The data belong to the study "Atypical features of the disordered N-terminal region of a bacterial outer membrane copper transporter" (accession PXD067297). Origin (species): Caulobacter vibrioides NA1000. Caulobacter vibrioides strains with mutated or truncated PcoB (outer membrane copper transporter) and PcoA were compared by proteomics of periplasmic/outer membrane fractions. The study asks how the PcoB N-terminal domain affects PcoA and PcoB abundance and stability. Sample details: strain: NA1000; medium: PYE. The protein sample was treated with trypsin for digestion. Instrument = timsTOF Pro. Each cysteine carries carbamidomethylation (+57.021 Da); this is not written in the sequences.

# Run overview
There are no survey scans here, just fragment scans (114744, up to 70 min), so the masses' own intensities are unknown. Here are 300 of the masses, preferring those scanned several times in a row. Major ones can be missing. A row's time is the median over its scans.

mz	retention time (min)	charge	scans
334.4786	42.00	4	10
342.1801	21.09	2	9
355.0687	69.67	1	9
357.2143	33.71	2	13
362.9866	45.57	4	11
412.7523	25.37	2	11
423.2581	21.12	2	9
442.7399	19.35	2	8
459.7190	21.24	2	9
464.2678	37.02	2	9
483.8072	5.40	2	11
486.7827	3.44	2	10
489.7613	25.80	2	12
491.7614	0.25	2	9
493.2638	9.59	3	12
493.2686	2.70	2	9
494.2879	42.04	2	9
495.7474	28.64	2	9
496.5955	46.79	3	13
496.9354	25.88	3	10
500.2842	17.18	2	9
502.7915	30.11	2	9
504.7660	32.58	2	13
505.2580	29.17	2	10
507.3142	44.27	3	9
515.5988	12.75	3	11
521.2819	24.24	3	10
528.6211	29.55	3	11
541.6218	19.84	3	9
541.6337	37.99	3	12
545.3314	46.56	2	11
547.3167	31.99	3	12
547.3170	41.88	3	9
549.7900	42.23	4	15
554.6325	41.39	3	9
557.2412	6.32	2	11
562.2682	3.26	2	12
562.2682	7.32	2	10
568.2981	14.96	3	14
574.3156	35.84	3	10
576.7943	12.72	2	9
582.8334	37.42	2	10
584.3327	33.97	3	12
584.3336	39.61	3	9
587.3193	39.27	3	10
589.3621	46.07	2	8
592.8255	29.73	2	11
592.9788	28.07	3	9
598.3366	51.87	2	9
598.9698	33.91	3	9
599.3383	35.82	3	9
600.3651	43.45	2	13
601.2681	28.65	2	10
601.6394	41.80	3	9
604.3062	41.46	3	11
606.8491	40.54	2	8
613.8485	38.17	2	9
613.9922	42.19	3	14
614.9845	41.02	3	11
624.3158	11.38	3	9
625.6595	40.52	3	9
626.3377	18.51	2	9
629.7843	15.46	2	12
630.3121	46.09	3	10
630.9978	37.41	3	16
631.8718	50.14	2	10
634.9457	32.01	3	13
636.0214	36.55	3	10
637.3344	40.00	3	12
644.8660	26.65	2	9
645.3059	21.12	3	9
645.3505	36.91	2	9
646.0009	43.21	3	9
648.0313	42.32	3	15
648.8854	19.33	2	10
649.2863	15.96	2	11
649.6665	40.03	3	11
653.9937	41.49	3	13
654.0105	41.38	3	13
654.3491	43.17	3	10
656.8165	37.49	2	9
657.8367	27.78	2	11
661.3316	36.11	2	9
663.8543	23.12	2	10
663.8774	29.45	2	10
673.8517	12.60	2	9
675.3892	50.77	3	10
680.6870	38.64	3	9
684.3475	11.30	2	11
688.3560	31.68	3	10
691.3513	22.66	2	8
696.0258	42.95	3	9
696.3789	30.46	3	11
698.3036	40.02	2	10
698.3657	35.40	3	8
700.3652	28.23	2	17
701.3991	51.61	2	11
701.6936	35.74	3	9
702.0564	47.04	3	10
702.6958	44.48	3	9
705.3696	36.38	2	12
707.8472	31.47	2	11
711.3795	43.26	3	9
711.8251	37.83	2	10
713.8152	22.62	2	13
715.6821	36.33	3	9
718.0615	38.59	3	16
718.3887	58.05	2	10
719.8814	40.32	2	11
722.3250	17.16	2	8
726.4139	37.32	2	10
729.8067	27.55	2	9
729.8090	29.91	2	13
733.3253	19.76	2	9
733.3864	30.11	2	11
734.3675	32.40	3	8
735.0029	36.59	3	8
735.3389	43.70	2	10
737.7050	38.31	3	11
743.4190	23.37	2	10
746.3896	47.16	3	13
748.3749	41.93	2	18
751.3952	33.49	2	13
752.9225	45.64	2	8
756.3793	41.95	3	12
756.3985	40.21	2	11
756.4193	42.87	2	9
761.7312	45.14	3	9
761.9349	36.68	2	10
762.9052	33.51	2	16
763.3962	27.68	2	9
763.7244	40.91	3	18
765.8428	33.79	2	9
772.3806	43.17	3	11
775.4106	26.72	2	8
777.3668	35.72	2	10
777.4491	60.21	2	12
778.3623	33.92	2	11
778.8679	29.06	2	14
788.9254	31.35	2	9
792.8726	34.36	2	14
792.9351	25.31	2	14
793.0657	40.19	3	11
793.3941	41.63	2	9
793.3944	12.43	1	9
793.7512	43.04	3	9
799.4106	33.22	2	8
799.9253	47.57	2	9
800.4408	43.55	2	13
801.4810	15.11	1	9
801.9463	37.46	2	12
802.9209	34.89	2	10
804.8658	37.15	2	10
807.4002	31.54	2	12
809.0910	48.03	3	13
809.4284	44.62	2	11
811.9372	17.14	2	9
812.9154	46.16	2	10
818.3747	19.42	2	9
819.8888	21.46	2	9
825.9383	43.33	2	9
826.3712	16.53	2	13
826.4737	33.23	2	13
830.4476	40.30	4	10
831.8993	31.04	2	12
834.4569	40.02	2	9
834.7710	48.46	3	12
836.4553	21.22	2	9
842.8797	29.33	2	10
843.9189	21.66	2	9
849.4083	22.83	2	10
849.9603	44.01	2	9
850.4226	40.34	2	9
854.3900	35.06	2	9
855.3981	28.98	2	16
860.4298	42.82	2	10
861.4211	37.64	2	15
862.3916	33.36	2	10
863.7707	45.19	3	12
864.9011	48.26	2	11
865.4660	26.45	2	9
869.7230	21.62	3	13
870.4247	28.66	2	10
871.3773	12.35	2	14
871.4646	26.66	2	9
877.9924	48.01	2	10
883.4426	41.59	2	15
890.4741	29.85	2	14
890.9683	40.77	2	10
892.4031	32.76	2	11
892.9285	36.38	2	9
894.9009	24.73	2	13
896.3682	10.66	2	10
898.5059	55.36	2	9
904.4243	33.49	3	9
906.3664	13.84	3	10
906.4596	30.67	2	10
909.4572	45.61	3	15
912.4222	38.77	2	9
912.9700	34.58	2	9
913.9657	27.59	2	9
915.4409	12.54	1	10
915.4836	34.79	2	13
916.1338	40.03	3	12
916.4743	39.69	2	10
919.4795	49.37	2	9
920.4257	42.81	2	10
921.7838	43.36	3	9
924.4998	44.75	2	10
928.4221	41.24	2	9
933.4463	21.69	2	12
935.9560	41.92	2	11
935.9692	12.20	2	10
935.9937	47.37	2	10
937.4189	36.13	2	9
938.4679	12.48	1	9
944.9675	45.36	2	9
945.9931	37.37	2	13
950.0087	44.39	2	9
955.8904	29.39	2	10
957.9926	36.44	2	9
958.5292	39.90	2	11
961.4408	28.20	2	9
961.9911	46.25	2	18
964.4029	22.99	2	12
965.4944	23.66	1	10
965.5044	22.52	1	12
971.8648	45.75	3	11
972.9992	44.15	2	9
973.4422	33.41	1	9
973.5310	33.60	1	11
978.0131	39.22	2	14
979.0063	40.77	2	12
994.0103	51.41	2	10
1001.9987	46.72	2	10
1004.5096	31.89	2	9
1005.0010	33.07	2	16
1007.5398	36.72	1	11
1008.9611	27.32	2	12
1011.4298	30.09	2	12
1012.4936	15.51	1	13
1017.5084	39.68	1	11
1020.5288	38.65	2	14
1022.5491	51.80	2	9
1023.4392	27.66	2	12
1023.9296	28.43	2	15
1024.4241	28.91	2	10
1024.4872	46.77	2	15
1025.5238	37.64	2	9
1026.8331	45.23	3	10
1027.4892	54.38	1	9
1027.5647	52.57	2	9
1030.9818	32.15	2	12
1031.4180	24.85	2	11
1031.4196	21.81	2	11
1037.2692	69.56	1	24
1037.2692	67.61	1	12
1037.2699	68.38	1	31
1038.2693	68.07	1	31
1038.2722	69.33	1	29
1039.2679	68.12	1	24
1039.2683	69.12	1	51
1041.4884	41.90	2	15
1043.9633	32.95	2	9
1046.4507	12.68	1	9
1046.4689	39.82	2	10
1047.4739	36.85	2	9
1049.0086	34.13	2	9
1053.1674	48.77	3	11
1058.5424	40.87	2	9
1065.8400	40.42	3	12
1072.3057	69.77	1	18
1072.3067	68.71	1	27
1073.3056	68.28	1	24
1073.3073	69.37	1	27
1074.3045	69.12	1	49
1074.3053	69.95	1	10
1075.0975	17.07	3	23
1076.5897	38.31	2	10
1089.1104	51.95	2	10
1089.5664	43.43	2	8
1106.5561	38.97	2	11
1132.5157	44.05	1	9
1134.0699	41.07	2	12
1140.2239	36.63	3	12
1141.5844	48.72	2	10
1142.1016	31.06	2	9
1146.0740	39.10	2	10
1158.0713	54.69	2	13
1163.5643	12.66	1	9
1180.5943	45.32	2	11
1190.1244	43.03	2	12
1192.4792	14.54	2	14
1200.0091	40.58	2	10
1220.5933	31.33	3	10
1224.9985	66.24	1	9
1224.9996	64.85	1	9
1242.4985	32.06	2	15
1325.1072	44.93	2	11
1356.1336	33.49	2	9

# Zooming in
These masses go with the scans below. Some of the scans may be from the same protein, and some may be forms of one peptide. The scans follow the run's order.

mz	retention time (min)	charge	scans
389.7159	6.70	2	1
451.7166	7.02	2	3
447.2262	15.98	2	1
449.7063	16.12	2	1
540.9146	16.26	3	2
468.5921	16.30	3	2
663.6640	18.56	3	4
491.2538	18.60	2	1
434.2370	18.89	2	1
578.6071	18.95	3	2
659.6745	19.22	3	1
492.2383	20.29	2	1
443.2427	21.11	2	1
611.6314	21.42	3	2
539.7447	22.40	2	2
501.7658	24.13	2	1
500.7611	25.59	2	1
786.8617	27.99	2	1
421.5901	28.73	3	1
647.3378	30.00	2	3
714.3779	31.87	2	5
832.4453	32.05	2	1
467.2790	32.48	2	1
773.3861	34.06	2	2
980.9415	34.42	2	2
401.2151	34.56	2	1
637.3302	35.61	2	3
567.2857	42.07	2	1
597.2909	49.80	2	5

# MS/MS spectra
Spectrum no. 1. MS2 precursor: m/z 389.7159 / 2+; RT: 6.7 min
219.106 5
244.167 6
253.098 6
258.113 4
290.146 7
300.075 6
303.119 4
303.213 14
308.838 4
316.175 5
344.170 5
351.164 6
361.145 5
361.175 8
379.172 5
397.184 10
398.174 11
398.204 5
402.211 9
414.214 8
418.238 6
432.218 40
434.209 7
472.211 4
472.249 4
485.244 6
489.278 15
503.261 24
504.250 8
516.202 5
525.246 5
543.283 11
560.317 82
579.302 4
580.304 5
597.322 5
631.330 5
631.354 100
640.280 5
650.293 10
What each peak is:
mz,ion
303.213,y2 +RK
418.238,y3 +D
489.278,y4 +A
560.317,y5 +A
631.354,y6 +A
316.175,y6^2+
290.146,b3 +FAA
472.249,y4-NH3
543.283,y5-NH3
Proposed sequence: FAAADRK
Confidence in the match: fairly high, 85%

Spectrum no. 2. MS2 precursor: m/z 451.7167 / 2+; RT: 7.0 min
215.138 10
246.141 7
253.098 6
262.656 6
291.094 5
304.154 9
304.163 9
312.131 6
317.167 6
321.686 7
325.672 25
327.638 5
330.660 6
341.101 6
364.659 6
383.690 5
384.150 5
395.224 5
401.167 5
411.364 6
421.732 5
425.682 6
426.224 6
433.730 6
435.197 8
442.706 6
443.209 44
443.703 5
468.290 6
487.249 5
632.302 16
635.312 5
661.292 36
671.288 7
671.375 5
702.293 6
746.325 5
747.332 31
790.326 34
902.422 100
What each peak is:
mz,ion
325.672,y5^2+
253.098,b2 +HD
671.288,b5 +FRD
364.659,b6^2+ +G
327.638,b5-NH3^2+
442.706,precursor-H2O^2+
443.209,precursor-NH3^2+
902.422,precursor
Proposed sequence: HDFRDGR
Confidence in the match: medium, 80%

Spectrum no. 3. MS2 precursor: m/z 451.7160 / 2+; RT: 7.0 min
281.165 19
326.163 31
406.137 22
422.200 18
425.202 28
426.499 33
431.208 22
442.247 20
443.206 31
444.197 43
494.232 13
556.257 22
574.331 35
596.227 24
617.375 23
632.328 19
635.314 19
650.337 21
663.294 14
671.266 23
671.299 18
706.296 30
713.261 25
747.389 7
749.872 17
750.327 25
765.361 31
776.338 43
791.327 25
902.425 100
What each peak is:
mz,ion
650.337,y5
765.361,y6 +D
556.257,b4
671.299,b5 +D
632.328,y5-H2O
443.206,precursor-NH3^2+
902.425,precursor
Proposed sequence: HDFRDGR
Confidence in the match: high, 98%

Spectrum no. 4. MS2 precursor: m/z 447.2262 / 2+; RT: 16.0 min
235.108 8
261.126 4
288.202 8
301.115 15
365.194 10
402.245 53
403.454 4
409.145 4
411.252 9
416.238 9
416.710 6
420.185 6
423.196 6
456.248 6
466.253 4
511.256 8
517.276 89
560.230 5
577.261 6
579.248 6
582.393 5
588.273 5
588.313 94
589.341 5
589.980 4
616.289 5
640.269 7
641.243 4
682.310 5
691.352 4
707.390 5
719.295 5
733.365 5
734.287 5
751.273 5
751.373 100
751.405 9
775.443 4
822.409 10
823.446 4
What each peak is:
mz,ion
288.202,y2 +LR
402.245,y3 +N
517.276,y4 +D
588.313,y5 +A
751.373,y6 +Y
822.409,y7 +A
733.365,y6-H2O
235.108,int(AY)
301.115,int(ADN)
Proposed sequence: AAYADNLR
Confidence in the match: low, 50%
Lower-ranked matches: AAYADNIR, low, 50%
Leucine and isoleucine cannot be told apart here.

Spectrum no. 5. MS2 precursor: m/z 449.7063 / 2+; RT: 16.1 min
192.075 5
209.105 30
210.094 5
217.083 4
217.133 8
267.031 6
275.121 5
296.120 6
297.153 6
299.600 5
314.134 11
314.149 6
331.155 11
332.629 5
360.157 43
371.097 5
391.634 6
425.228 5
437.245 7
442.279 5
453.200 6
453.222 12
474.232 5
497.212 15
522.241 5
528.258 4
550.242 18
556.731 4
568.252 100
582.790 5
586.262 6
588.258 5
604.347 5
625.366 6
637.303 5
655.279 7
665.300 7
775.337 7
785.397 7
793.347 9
What each peak is:
mz,ion
331.155,y3 +PQS
209.105,b2 +AH
453.222,b4 +PF
568.252,b5 +D
665.300,b6 +P
793.347,b7 +Q
217.083,y2-NH3
314.134,y3-NH3
550.242,b5-H2O
775.337,b7-H2O
425.228,a4
637.303,a6
497.212,int(HPFD)
Proposed sequence: AHPFDPQS
Confidence in the match: high, 99%

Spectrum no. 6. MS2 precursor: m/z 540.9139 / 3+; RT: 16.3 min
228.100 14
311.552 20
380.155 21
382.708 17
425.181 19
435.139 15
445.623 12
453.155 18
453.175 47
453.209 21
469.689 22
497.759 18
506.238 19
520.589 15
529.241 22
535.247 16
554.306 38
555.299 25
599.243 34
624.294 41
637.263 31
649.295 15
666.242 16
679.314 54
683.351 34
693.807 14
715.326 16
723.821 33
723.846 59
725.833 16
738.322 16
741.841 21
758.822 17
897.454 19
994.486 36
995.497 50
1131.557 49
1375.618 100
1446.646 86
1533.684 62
What each peak is:
mz,ion
554.306,y4
683.351,y5 +E
897.454,y7 +DV
994.486,y8 +P
497.759,y8^2+
1131.557,y9 +H
1375.618,y11 +ED
1446.646,y12 +A
723.846,y12^2+
1533.684,y13 +S
469.689,b9^2+
723.821,b13^2+
382.708,y6-H2O^2+
679.314,y11-H2O^2+
715.326,y12-NH3^2+
758.822,y13-NH3^2+
228.100,b3-H2O
535.247,precursor-NH3^3+
453.175,int(AEDH)
Proposed sequence: SSAEDHPDVEELHR
Confidence in the match: high, 99%

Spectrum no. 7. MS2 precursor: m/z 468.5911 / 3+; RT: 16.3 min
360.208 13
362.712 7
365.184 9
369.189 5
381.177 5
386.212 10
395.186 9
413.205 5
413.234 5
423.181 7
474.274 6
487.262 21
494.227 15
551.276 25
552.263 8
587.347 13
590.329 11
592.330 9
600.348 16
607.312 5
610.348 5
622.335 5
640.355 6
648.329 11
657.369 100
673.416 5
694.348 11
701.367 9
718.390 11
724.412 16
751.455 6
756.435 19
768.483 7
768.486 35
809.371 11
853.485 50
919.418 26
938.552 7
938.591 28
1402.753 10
What each peak is:
mz,ion
386.212,y3 +NPR
487.262,y4 +T
600.348,y5 +L
657.369,y6 +G
756.435,y7 +V
853.485,y8 +P
423.181,b4
551.276,b5 +K
648.329,b6 +P
369.189,y3-NH3
395.186,a4
Proposed sequence: HGPMKPVGLTNPR
Confidence in the match: high, 99%

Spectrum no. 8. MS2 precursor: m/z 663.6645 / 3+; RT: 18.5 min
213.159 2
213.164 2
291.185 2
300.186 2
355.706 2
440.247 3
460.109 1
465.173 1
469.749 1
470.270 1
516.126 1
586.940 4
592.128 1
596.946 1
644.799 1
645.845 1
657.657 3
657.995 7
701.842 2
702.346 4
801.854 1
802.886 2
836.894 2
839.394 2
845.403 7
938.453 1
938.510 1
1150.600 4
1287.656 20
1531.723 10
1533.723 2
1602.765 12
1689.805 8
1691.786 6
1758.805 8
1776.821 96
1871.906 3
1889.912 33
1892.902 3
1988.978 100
What each peak is:
mz,ion
291.185,y4^2+
355.706,y5^2+ +E
938.510,y7 +VE
1150.600,y9 +PD
1287.656,y10 +H
701.842,y11^2+ +D
1531.723,y12 +E
1602.765,y13 +A
1689.805,y14 +S
845.403,y14^2+
1776.821,y15 +S
1889.912,y16 +L
213.159,b2 +VL
839.394,b8
836.894,y14-NH3^2+
1758.805,y15-H2O
1871.906,y16-H2O
440.247,b5-H2O
657.657,precursor-H2O^3+
657.995,precursor-NH3^3+
1988.978,precursor
465.173,int(DHPD)
702.346,y11^2+ 13C
Proposed sequence: VLSSAEDHPDVEELHRR
Confidence in the match: high, 99%

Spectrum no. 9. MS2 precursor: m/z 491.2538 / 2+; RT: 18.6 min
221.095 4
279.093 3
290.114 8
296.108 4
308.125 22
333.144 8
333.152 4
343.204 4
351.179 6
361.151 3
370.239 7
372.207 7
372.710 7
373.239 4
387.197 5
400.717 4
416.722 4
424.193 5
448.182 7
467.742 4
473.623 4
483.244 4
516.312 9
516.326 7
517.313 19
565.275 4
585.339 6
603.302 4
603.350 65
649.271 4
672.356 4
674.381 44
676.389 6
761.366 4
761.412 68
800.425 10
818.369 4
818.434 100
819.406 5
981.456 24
What each peak is:
mz,ion
516.312,y4
603.350,y5 +S
674.381,y6 +A
761.412,y7 +S
818.434,y8 +G
308.125,b3 +YGS
370.239,y3-NH3
585.339,y5-H2O
372.207,y7-H2O^2+
800.425,y8-H2O
400.717,y8-H2O^2+
290.114,b3-H2O
361.151,b4-H2O
448.182,b5-H2O
Proposed sequence: YGSASEVIR
Confidence in the match: high, 99%

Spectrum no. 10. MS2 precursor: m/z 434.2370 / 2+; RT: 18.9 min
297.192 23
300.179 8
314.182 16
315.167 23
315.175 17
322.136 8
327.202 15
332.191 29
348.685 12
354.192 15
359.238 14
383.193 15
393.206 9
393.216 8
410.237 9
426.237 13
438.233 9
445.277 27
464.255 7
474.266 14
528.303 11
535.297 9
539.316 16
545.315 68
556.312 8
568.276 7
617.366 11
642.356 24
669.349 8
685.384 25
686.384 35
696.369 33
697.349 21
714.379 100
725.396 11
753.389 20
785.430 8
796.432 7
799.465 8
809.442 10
What each peak is:
mz,ion
359.238,y3 +ALR
474.266,y4 +D
642.356,y6 +PA
725.396,y7 +T[Dehydrated]
796.432,y8 +A
354.192,y7-H2O^2+
Proposed sequence: AAT[Dehydrated]PADALR
Confidence in the match: medium, 75%

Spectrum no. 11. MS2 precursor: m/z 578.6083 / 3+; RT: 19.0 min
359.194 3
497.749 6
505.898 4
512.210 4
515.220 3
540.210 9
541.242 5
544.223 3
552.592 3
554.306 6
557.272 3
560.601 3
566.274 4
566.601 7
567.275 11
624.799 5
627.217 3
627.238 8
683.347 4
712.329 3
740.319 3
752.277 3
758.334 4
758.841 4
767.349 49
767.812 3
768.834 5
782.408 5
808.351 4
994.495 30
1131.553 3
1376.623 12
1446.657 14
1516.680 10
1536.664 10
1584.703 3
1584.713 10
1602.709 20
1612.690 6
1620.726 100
Relative to scan 6, the neutral mass is about 113.08 Da heavier. Shared peaks include scan 6's y4, y5, y8, y8^2+, y9 and y12.
What each peak is:
mz,ion
554.306,y4
683.347,y5 +E
782.408,y6 +V
994.495,y8 +PD
497.749,y8^2+
1131.553,y9 +H
566.274,y9^2+
1446.657,y12 +AED
767.349,y13^2+ +S
1620.726,y14 +S
359.194,b4
740.319,b7 +EDH
557.272,y9-H2O^2+
1516.680,y13-NH3
758.334,y13-H2O^2+
758.841,y13-NH3^2+
1602.709,y14-H2O
712.329,a7
Proposed sequence: LSSAEDHPDVEELHR
Confidence in the match: high, 99%

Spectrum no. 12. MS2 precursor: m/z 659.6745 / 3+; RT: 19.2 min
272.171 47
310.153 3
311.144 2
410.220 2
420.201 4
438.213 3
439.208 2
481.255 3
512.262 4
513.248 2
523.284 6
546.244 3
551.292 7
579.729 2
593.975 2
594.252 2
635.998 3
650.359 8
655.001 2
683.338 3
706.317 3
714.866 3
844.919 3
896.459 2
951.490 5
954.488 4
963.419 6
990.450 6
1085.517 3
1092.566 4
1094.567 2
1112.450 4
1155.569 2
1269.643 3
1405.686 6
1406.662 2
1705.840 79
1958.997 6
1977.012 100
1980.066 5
What each peak is:
mz,ion
272.171,y2 +PR
954.488,y9
635.998,y18^3+
438.213,b5
551.292,b6 +L
650.359,b7 +V
512.262,b10^2+ +CGR
1705.840,b17
420.201,b5-H2O
844.919,b17-NH3^2+
1977.012,precursor
310.153,int(ATH)
Proposed sequence: AGATHLVCGRPITAANDPR
Confidence in the match: fairly high, 90%

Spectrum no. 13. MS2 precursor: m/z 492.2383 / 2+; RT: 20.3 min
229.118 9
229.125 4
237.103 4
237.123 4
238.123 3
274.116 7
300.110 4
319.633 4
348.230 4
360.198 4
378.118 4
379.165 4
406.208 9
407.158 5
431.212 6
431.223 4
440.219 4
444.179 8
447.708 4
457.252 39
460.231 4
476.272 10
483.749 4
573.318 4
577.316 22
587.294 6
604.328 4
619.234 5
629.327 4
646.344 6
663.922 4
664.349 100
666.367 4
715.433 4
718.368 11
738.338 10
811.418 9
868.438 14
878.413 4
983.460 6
What each peak is:
mz,ion
476.272,y4
577.316,y5 +T
664.349,y6 +S
811.418,y7 +F
406.208,y7^2+
868.438,y8 +G
407.158,b4
646.344,y6-H2O
619.234,b6-H2O
983.460,precursor
229.118,int(EV)
431.212,int(TEVT)
Proposed sequence: DGFSTEVTK
Confidence in the match: high, 99%

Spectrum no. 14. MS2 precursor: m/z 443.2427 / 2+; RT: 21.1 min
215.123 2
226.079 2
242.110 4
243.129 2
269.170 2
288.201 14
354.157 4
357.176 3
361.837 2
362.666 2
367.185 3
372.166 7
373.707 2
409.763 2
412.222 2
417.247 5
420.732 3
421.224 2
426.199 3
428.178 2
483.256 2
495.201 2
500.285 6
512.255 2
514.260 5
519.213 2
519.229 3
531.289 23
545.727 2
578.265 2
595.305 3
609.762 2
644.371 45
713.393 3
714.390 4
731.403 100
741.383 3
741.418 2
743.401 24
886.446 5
What each peak is:
mz,ion
288.201,y2 +LR
743.401,y7
412.222,b5
Proposed sequence: AATPADALR
Confidence in the match: fairly high, 90%

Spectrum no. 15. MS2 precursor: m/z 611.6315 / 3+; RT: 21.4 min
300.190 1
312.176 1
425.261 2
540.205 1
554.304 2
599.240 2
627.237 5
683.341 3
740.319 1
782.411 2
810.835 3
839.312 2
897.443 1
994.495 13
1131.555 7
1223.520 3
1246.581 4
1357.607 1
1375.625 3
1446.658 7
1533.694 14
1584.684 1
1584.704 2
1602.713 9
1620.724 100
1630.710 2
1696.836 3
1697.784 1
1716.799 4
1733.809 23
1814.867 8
Compared with scan 11, this peptide measures about 99.07 Da heavier. Shared peaks include that scan's y4, y5, y6, y8, y9, y12 and y14.
What each peak is:
mz,ion
312.176,y2 +HR
425.261,y3 +L
554.304,y4 +E
683.341,y5 +E
782.411,y6 +V
897.443,y7 +D
994.495,y8 +P
1131.555,y9 +H
1246.581,y10 +D
1375.625,y11 +E
1446.658,y12 +A
1533.694,y13 +S
1620.724,y14 +S
1733.809,y15 +L
300.190,b3 +VLS
1357.607,y11-H2O
1602.713,y14-H2O
Proposed sequence: VLSSAEDHPDVEELHR
Confidence in the match: high, 99%

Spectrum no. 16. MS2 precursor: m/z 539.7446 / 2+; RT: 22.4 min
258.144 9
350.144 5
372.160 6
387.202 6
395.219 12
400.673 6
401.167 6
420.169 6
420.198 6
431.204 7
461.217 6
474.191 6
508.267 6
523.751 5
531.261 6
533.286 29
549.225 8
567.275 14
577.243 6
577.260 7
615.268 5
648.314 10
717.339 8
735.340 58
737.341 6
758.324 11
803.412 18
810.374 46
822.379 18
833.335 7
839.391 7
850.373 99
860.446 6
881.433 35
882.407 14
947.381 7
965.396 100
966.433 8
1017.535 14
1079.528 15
What each peak is:
mz,ion
420.198,y3 +NMR
533.286,y4 +L
648.314,y5 +D
735.340,y6 +S
850.373,y7 +D
965.396,y8 +D
717.339,y6-H2O
833.335,y7-NH3
947.381,y8-H2O
474.191,y8-H2O^2+
Proposed sequence: IDDSDLNMR
Confidence in the match: high, 99%

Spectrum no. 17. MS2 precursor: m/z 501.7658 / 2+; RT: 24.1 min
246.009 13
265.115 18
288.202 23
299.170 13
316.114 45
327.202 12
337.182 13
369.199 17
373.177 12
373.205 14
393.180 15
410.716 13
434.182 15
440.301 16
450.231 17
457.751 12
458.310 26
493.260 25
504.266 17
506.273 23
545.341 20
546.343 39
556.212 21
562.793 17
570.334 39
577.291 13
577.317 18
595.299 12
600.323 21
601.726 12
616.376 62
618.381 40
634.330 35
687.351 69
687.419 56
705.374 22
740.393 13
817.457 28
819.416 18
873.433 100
What each peak is:
mz,ion
288.202,y2 +LR
458.310,y4 +GL
545.341,y5 +S
616.376,y6 +A
687.419,y7 +A
316.114,b3 +ADE
440.301,y4-H2O
493.260,precursor-NH3^2+
Proposed sequence: ADEAASGLLR
Confidence in the match: high, 99%
Likely co-fragmented peptide: LANAGAM[Oxidation]LAR (2+), giving b3 299.170, y4 506.273, y5 577.317, y6 634.330, y7 705.374, y8 819.416

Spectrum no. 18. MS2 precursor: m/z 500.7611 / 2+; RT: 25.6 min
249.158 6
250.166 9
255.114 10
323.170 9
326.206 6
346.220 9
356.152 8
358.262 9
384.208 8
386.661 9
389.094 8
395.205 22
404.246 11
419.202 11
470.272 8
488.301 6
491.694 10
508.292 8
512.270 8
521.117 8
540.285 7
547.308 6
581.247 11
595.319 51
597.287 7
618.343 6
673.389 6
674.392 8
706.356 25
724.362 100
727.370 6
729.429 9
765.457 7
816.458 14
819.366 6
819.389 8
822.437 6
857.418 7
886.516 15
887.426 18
What each peak is:
mz,ion
395.205,y3 +GYR
508.292,y4 +L
595.319,y5 +S
724.362,y6 +E
887.426,y7 +Y
706.356,y6-H2O
249.158,a2
Proposed sequence: LYESLGYR
Confidence in the match: high, 99%

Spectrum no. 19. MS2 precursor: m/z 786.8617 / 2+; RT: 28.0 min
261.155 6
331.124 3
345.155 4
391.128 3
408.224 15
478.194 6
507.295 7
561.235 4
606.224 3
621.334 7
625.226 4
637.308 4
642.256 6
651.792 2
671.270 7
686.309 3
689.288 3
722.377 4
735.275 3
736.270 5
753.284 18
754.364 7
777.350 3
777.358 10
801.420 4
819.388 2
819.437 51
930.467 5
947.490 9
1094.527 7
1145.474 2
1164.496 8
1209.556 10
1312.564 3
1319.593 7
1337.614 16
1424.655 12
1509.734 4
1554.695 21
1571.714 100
What each peak is: no ion series assigned
Proposed sequence: no reliable match
Some peaks fit a peptide that may have been co-isolated: FSQDM[Oxidation]QPTNVFGGK (2+), giving y3 261.155, y4 408.224, b4 478.194, y5 507.295, y6 621.334, b5 625.226, b6 753.284, y8 819.437, y9 947.490, y10 1094.527, b10 1164.496, y11 1209.556, y12 1337.614, y13 1424.655

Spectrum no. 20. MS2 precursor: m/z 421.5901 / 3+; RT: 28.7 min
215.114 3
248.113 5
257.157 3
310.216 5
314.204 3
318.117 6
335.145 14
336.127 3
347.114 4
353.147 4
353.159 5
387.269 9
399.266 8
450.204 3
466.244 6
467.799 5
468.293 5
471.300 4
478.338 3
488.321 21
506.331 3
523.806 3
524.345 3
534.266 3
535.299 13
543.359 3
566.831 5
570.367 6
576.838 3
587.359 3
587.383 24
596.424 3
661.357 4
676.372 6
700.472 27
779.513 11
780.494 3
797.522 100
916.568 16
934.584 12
What each peak is:
mz,ion
387.269,y3 +IVR
488.321,y4 +T
587.383,y5 +V
700.472,y6 +L
797.522,y7 +P
399.266,y7^2+
934.584,y8 +H
467.799,y8^2+
466.244,b4
676.372,b6 +PL
257.157,y2-NH3
471.300,y4-NH3
570.367,y5-NH3
779.513,y7-H2O
780.494,y7-NH3
916.568,y8-H2O
566.831,y10-NH3^2+
335.145,int(SQH-H2O)
353.159,int(SQH)
524.345,int(PLVTI)
Proposed sequence: LSQHPLVTIVR
Confidence in the match: high, 99%

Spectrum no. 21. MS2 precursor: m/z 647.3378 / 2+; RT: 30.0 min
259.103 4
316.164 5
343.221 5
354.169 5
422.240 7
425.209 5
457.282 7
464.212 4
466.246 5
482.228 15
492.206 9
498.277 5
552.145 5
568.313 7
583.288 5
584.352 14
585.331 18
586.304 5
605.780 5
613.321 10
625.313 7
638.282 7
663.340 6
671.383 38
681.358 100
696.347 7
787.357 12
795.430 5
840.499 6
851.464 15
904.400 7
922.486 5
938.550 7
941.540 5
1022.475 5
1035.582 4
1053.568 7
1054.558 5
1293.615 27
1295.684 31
What each peak is:
mz,ion
681.358,y7
851.464,y9 +GL
1035.582,y11 +IA
613.321,b6
354.169,b3-H2O
482.228,b5-H2O
Proposed sequence: EEIAGLPPAPDGK
Confidence in the match: fairly high, 90%

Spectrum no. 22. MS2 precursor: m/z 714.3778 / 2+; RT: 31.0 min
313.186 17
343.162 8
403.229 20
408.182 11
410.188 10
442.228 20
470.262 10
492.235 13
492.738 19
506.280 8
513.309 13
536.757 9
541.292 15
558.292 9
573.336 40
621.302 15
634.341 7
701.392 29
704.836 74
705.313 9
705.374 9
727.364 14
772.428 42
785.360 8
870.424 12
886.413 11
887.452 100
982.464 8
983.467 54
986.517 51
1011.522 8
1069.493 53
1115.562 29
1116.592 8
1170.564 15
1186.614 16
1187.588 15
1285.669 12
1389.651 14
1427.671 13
What each peak is:
mz,ion
403.229,y3 +EVR
573.336,y5 +GL
701.392,y6 +Q
772.428,y7 +A
887.452,y8 +D
986.517,y9 +V
1115.562,y10 +E
558.292,y10^2+
1186.614,y11 +A
1285.669,y12 +V
313.186,b4
442.228,b5 +E
541.292,b6 +V
727.364,b8 +DA
870.424,y8-NH3
634.341,y12-H2O^2+
705.374,precursor-H2O^2+
Proposed sequence: AAVAEVDAQGLEVR
Confidence in the match: high, 99%

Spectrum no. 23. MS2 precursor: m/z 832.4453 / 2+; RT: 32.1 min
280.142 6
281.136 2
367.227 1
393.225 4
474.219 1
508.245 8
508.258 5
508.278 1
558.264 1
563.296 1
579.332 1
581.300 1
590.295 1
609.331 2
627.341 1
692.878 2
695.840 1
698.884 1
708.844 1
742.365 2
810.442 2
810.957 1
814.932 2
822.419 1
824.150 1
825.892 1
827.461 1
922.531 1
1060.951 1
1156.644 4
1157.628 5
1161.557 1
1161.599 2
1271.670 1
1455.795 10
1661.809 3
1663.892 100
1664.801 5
What each peak is:
mz,ion
609.331,y5
922.531,y8 +ISI
1156.644,y10 +PH
1271.670,y11 +D
692.878,y12^2+ +I
1455.795,y13 +A
280.142,b3 +AHA
393.225,b4 +I
508.258,b5 +D
742.365,b7 +PH
627.341,y11-H2O^2+
1663.892,precursor
Proposed sequence: AHAIDPHISIATVYR
Confidence in the match: fairly high, 90%

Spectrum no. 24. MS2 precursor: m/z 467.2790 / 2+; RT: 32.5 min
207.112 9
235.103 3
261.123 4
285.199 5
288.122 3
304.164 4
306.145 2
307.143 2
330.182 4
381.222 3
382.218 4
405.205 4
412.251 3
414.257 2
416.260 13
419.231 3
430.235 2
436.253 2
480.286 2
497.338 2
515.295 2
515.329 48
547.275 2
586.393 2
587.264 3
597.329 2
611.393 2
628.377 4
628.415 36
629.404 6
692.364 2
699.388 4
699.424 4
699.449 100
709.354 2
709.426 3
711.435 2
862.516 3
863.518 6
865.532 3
What each peak is:
mz,ion
416.260,y3 +QLR
515.329,y4 +V
628.415,y5 +I
699.449,y6 +A
862.516,y7 +Y
306.145,b3 +AYA
419.231,b4 +I
611.393,y5-NH3
207.112,a2
Proposed sequence: AYAIVQLR
Confidence in the match: high, 99%

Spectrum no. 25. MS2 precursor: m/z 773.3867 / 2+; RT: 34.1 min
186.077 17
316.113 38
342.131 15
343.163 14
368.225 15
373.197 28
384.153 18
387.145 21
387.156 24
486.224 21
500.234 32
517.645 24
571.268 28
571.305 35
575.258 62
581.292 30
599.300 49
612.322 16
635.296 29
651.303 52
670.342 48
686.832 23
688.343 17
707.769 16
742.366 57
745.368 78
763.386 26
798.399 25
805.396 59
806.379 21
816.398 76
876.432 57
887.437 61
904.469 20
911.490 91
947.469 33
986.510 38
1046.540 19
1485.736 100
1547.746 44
What each peak is:
mz,ion
805.396,y6
876.432,y7 +A
947.469,y8 +A
599.300,b5
670.342,b6 +A
581.292,b5-H2O
571.305,a5
Proposed sequence: QDLELAAREMVDR
Confidence in the match: fairly high, 90%

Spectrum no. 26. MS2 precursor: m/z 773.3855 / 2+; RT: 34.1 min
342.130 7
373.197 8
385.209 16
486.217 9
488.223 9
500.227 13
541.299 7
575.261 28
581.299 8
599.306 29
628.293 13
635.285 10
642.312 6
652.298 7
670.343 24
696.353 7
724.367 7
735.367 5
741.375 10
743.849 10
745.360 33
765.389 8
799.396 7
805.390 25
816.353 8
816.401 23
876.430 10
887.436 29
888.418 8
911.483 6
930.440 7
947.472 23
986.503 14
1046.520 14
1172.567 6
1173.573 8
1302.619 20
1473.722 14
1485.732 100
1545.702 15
The same precursor as scan 25 and at about the same time. Shared peaks include scan 25's b5, b6, y6, y7 and y8.
What each peak is:
mz,ion
805.390,y6
876.430,y7 +A
947.472,y8 +A
486.217,b4
599.306,b5 +L
670.343,b6 +A
741.375,b7 +A
930.440,y8-NH3
1172.567,y10-NH3
581.299,b5-H2O
385.209,int(ELAA)
488.223,int(AREM)
1173.573,y10-NH3 13C
Proposed sequence: QDLELAAREMVDR
Confidence in the match: fairly high, 90%

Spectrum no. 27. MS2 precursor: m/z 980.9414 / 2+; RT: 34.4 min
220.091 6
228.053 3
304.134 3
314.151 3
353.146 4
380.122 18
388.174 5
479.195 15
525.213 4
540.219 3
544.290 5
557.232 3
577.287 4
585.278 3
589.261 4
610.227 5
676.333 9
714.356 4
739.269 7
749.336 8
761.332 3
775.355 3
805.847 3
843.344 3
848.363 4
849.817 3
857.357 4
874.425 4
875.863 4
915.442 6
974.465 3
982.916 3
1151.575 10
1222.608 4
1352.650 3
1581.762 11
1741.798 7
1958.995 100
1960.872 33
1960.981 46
What each peak is:
mz,ion
220.091,y2 +SN
380.122,y3 +C
479.195,y4 +V
610.227,y5 +M
739.269,y6 +E
1151.575,b11
1222.608,b12 +A
676.333,b13^2+ +E
1581.762,b15 +MV
1741.798,b16 +C
1960.872,precursor
Proposed sequence: VITDAHQTDGLAEMVCSN
Confidence in the match: fairly high, 90%

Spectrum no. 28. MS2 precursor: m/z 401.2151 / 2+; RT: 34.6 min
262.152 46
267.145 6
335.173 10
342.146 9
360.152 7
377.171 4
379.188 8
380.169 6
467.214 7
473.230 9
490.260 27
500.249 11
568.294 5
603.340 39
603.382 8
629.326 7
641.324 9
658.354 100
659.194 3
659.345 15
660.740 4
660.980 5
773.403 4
What each peak is: no ion series assigned
Proposed sequence: not identified

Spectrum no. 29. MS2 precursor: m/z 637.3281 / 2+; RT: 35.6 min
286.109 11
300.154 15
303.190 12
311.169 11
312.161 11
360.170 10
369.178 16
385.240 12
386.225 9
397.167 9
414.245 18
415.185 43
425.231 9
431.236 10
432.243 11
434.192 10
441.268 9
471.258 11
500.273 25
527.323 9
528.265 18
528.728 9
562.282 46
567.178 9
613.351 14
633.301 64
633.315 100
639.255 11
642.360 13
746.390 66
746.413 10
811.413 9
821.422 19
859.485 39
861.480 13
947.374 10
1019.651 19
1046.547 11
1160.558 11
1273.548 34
What each peak is:
mz,ion
431.236,y4
562.282,y5 +M
633.315,y6 +A
746.390,y7 +I
859.485,y8 +L
1160.558,y11 +DGE
415.185,b4
528.265,b5 +L
397.167,b4-H2O
500.273,a5
300.154,int(GEL)
Proposed sequence: LDGELIAMAGQR
Confidence in the match: high, 99%

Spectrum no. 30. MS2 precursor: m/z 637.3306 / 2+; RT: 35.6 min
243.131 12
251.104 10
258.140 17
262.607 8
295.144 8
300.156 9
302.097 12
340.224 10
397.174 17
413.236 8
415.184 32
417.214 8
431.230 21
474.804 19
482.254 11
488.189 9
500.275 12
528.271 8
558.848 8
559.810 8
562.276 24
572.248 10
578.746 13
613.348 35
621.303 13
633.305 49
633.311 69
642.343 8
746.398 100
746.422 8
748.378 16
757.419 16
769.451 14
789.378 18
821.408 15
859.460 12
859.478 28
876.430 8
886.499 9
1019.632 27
The same precursor as scan 29 and at about the same time. Shared peaks include scan 29's b4, b5, y4, y5, y6, y7 and y8.
What each peak is:
mz,ion
431.230,y4
562.276,y5 +M
633.311,y6 +A
746.398,y7 +I
859.478,y8 +L
415.184,b4
528.271,b5 +L
397.174,b4-H2O
258.140,a3
243.131,int(EL)
300.156,int(GEL)
302.097,int(DGE)
Proposed sequence: LDGELIAMAGQR
Confidence in the match: fairly high, 90%

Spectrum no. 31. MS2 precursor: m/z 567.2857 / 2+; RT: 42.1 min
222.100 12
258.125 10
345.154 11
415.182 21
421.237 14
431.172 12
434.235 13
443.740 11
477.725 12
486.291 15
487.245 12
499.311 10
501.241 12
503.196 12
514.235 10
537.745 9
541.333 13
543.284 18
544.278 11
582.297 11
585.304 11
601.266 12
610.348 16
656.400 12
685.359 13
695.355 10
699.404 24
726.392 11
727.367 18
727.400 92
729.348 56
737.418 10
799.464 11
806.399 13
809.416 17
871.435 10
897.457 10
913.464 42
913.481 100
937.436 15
What each peak is:
mz,ion
541.333,b5
727.400,b7 +DA
913.481,b8 +W
699.404,a7
415.182,int(DLDA)
Proposed sequence: ALKDLDAWMA
Confidence in the match: fairly high, 90%

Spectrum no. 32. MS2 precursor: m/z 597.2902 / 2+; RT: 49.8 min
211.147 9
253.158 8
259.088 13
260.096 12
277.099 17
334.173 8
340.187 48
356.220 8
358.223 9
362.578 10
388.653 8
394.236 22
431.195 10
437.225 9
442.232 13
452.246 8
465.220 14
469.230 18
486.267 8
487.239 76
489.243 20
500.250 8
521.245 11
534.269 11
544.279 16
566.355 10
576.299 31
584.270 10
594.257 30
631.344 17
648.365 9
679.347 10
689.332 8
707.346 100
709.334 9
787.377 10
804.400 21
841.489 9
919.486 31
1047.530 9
What each peak is:
mz,ion
277.099,y2 +EE
487.239,y4 +PL
356.220,b3 +LEL
576.299,b5 +YG
707.346,b6 +M
804.400,b7 +P
259.088,y2-H2O
469.230,y4-H2O
689.332,b6-H2O
679.347,a6
340.187,int(PLE)
465.220,int(LYGM)
Proposed sequence: LELYGMPLEE
Confidence in the match: high, 99%

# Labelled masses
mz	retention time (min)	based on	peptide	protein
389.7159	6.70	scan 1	FAAADRK	trmFO
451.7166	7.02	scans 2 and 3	HDFRDGR	fur
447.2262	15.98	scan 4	AAYADNLR (I or L uncertain)	Uncharacterized protein (A0A0H3C9M9)
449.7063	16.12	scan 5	AHPFDPQS	Uncharacterized protein (A0A0H3C9M9)
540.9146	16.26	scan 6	SSAEDHPDVEELHR	fur
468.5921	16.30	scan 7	HGPMKPVGLTNPR	trmFO
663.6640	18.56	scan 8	VLSSAEDHPDVEELHRR	fur
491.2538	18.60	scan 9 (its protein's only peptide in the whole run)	YGSASEVIR	parD1 (rests on one peptide)
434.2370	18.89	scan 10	AAT[Dehydrated]PADALR (uncertain)	pyrF, if the peptide is right
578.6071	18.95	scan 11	LSSAEDHPDVEELHR	fur
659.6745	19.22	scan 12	AGATHLVCGRPITAANDPR	pyrF
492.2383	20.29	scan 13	DGFSTEVTK	trmFO
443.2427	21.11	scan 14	AATPADALR	pyrF
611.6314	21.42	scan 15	VLSSAEDHPDVEELHR	fur
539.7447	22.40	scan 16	IDDSDLNMR	Uncharacterized protein (A0A0H3C9M9)
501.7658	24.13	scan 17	ADEAASGLLR	hfsC
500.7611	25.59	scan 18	LYESLGYR	Acetyltransferase (A0A0H3CCY3)
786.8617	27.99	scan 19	no label	-
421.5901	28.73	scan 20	LSQHPLVTIVR	trmFO
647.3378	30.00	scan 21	EEIAGLPPAPDGK	trmFO
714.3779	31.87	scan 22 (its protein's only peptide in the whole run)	AAVAEVDAQGLEVR	Phosphoserine phosphatase (A0A0H3CE17) (rests on one peptide)
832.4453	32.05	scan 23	AHAIDPHISIATVYR	fur
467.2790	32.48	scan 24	AYAIVQLR	trmFO
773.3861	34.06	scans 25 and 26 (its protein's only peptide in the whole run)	QDLELAAREMVDR	LacI family transcriptional regulator (A0A290MMR0) (rests on one peptide)
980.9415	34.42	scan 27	VITDAHQTDGLAEMVCSN	trmFO
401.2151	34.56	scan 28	no label	-
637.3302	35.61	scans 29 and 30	LDGELIAMAGQR	Acetyltransferase (A0A0H3CCY3)
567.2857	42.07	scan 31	ALKDLDAWMA	trmFO
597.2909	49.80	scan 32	LELYGMPLEE	fur

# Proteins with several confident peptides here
- Scans 1, 7, 13, 20, 21, 24, 27 and 31: 8 peptides of Methylenetetrahydrofolate--tRNA-(uracil-5-)-methyltransferase TrmFO (trmFO, Q9A566). These scans cover residues 47-64, 110-118, 120-143, 265-277, 283-290, 383-389 and 465-474 of its 474 residues.
- Scans 3, 6, 8, 11, 15, 23 and 32: 7 peptides of Ferric uptake regulation protein (fur, A0A0H3C2M1). These scans cover residues 25-56, 70-76 and 126-135 of its 135 residues. Scan 2 may belong here too.
- Scans 4, 5 and 16: 3 peptides of Uncharacterized protein (CCNA_02025, A0A0H3C9M9). These scans cover residues 2-10, 12-19 and 81-88 of its 88 residues.
- Scans 12 and 14: 2 peptides of Orotidine 5'-phosphate decarboxylase (pyrF, B8GXJ5). These scans cover residues 193-220 of its 233 residues. Scan 10 may belong here too.
- Scans 18, 29 and 30: 2 peptides of Acetyltransferase (CCNA_02731, A0A0H3CCY3). These scans cover residues 140-151 and 207-214 of its 229 residues.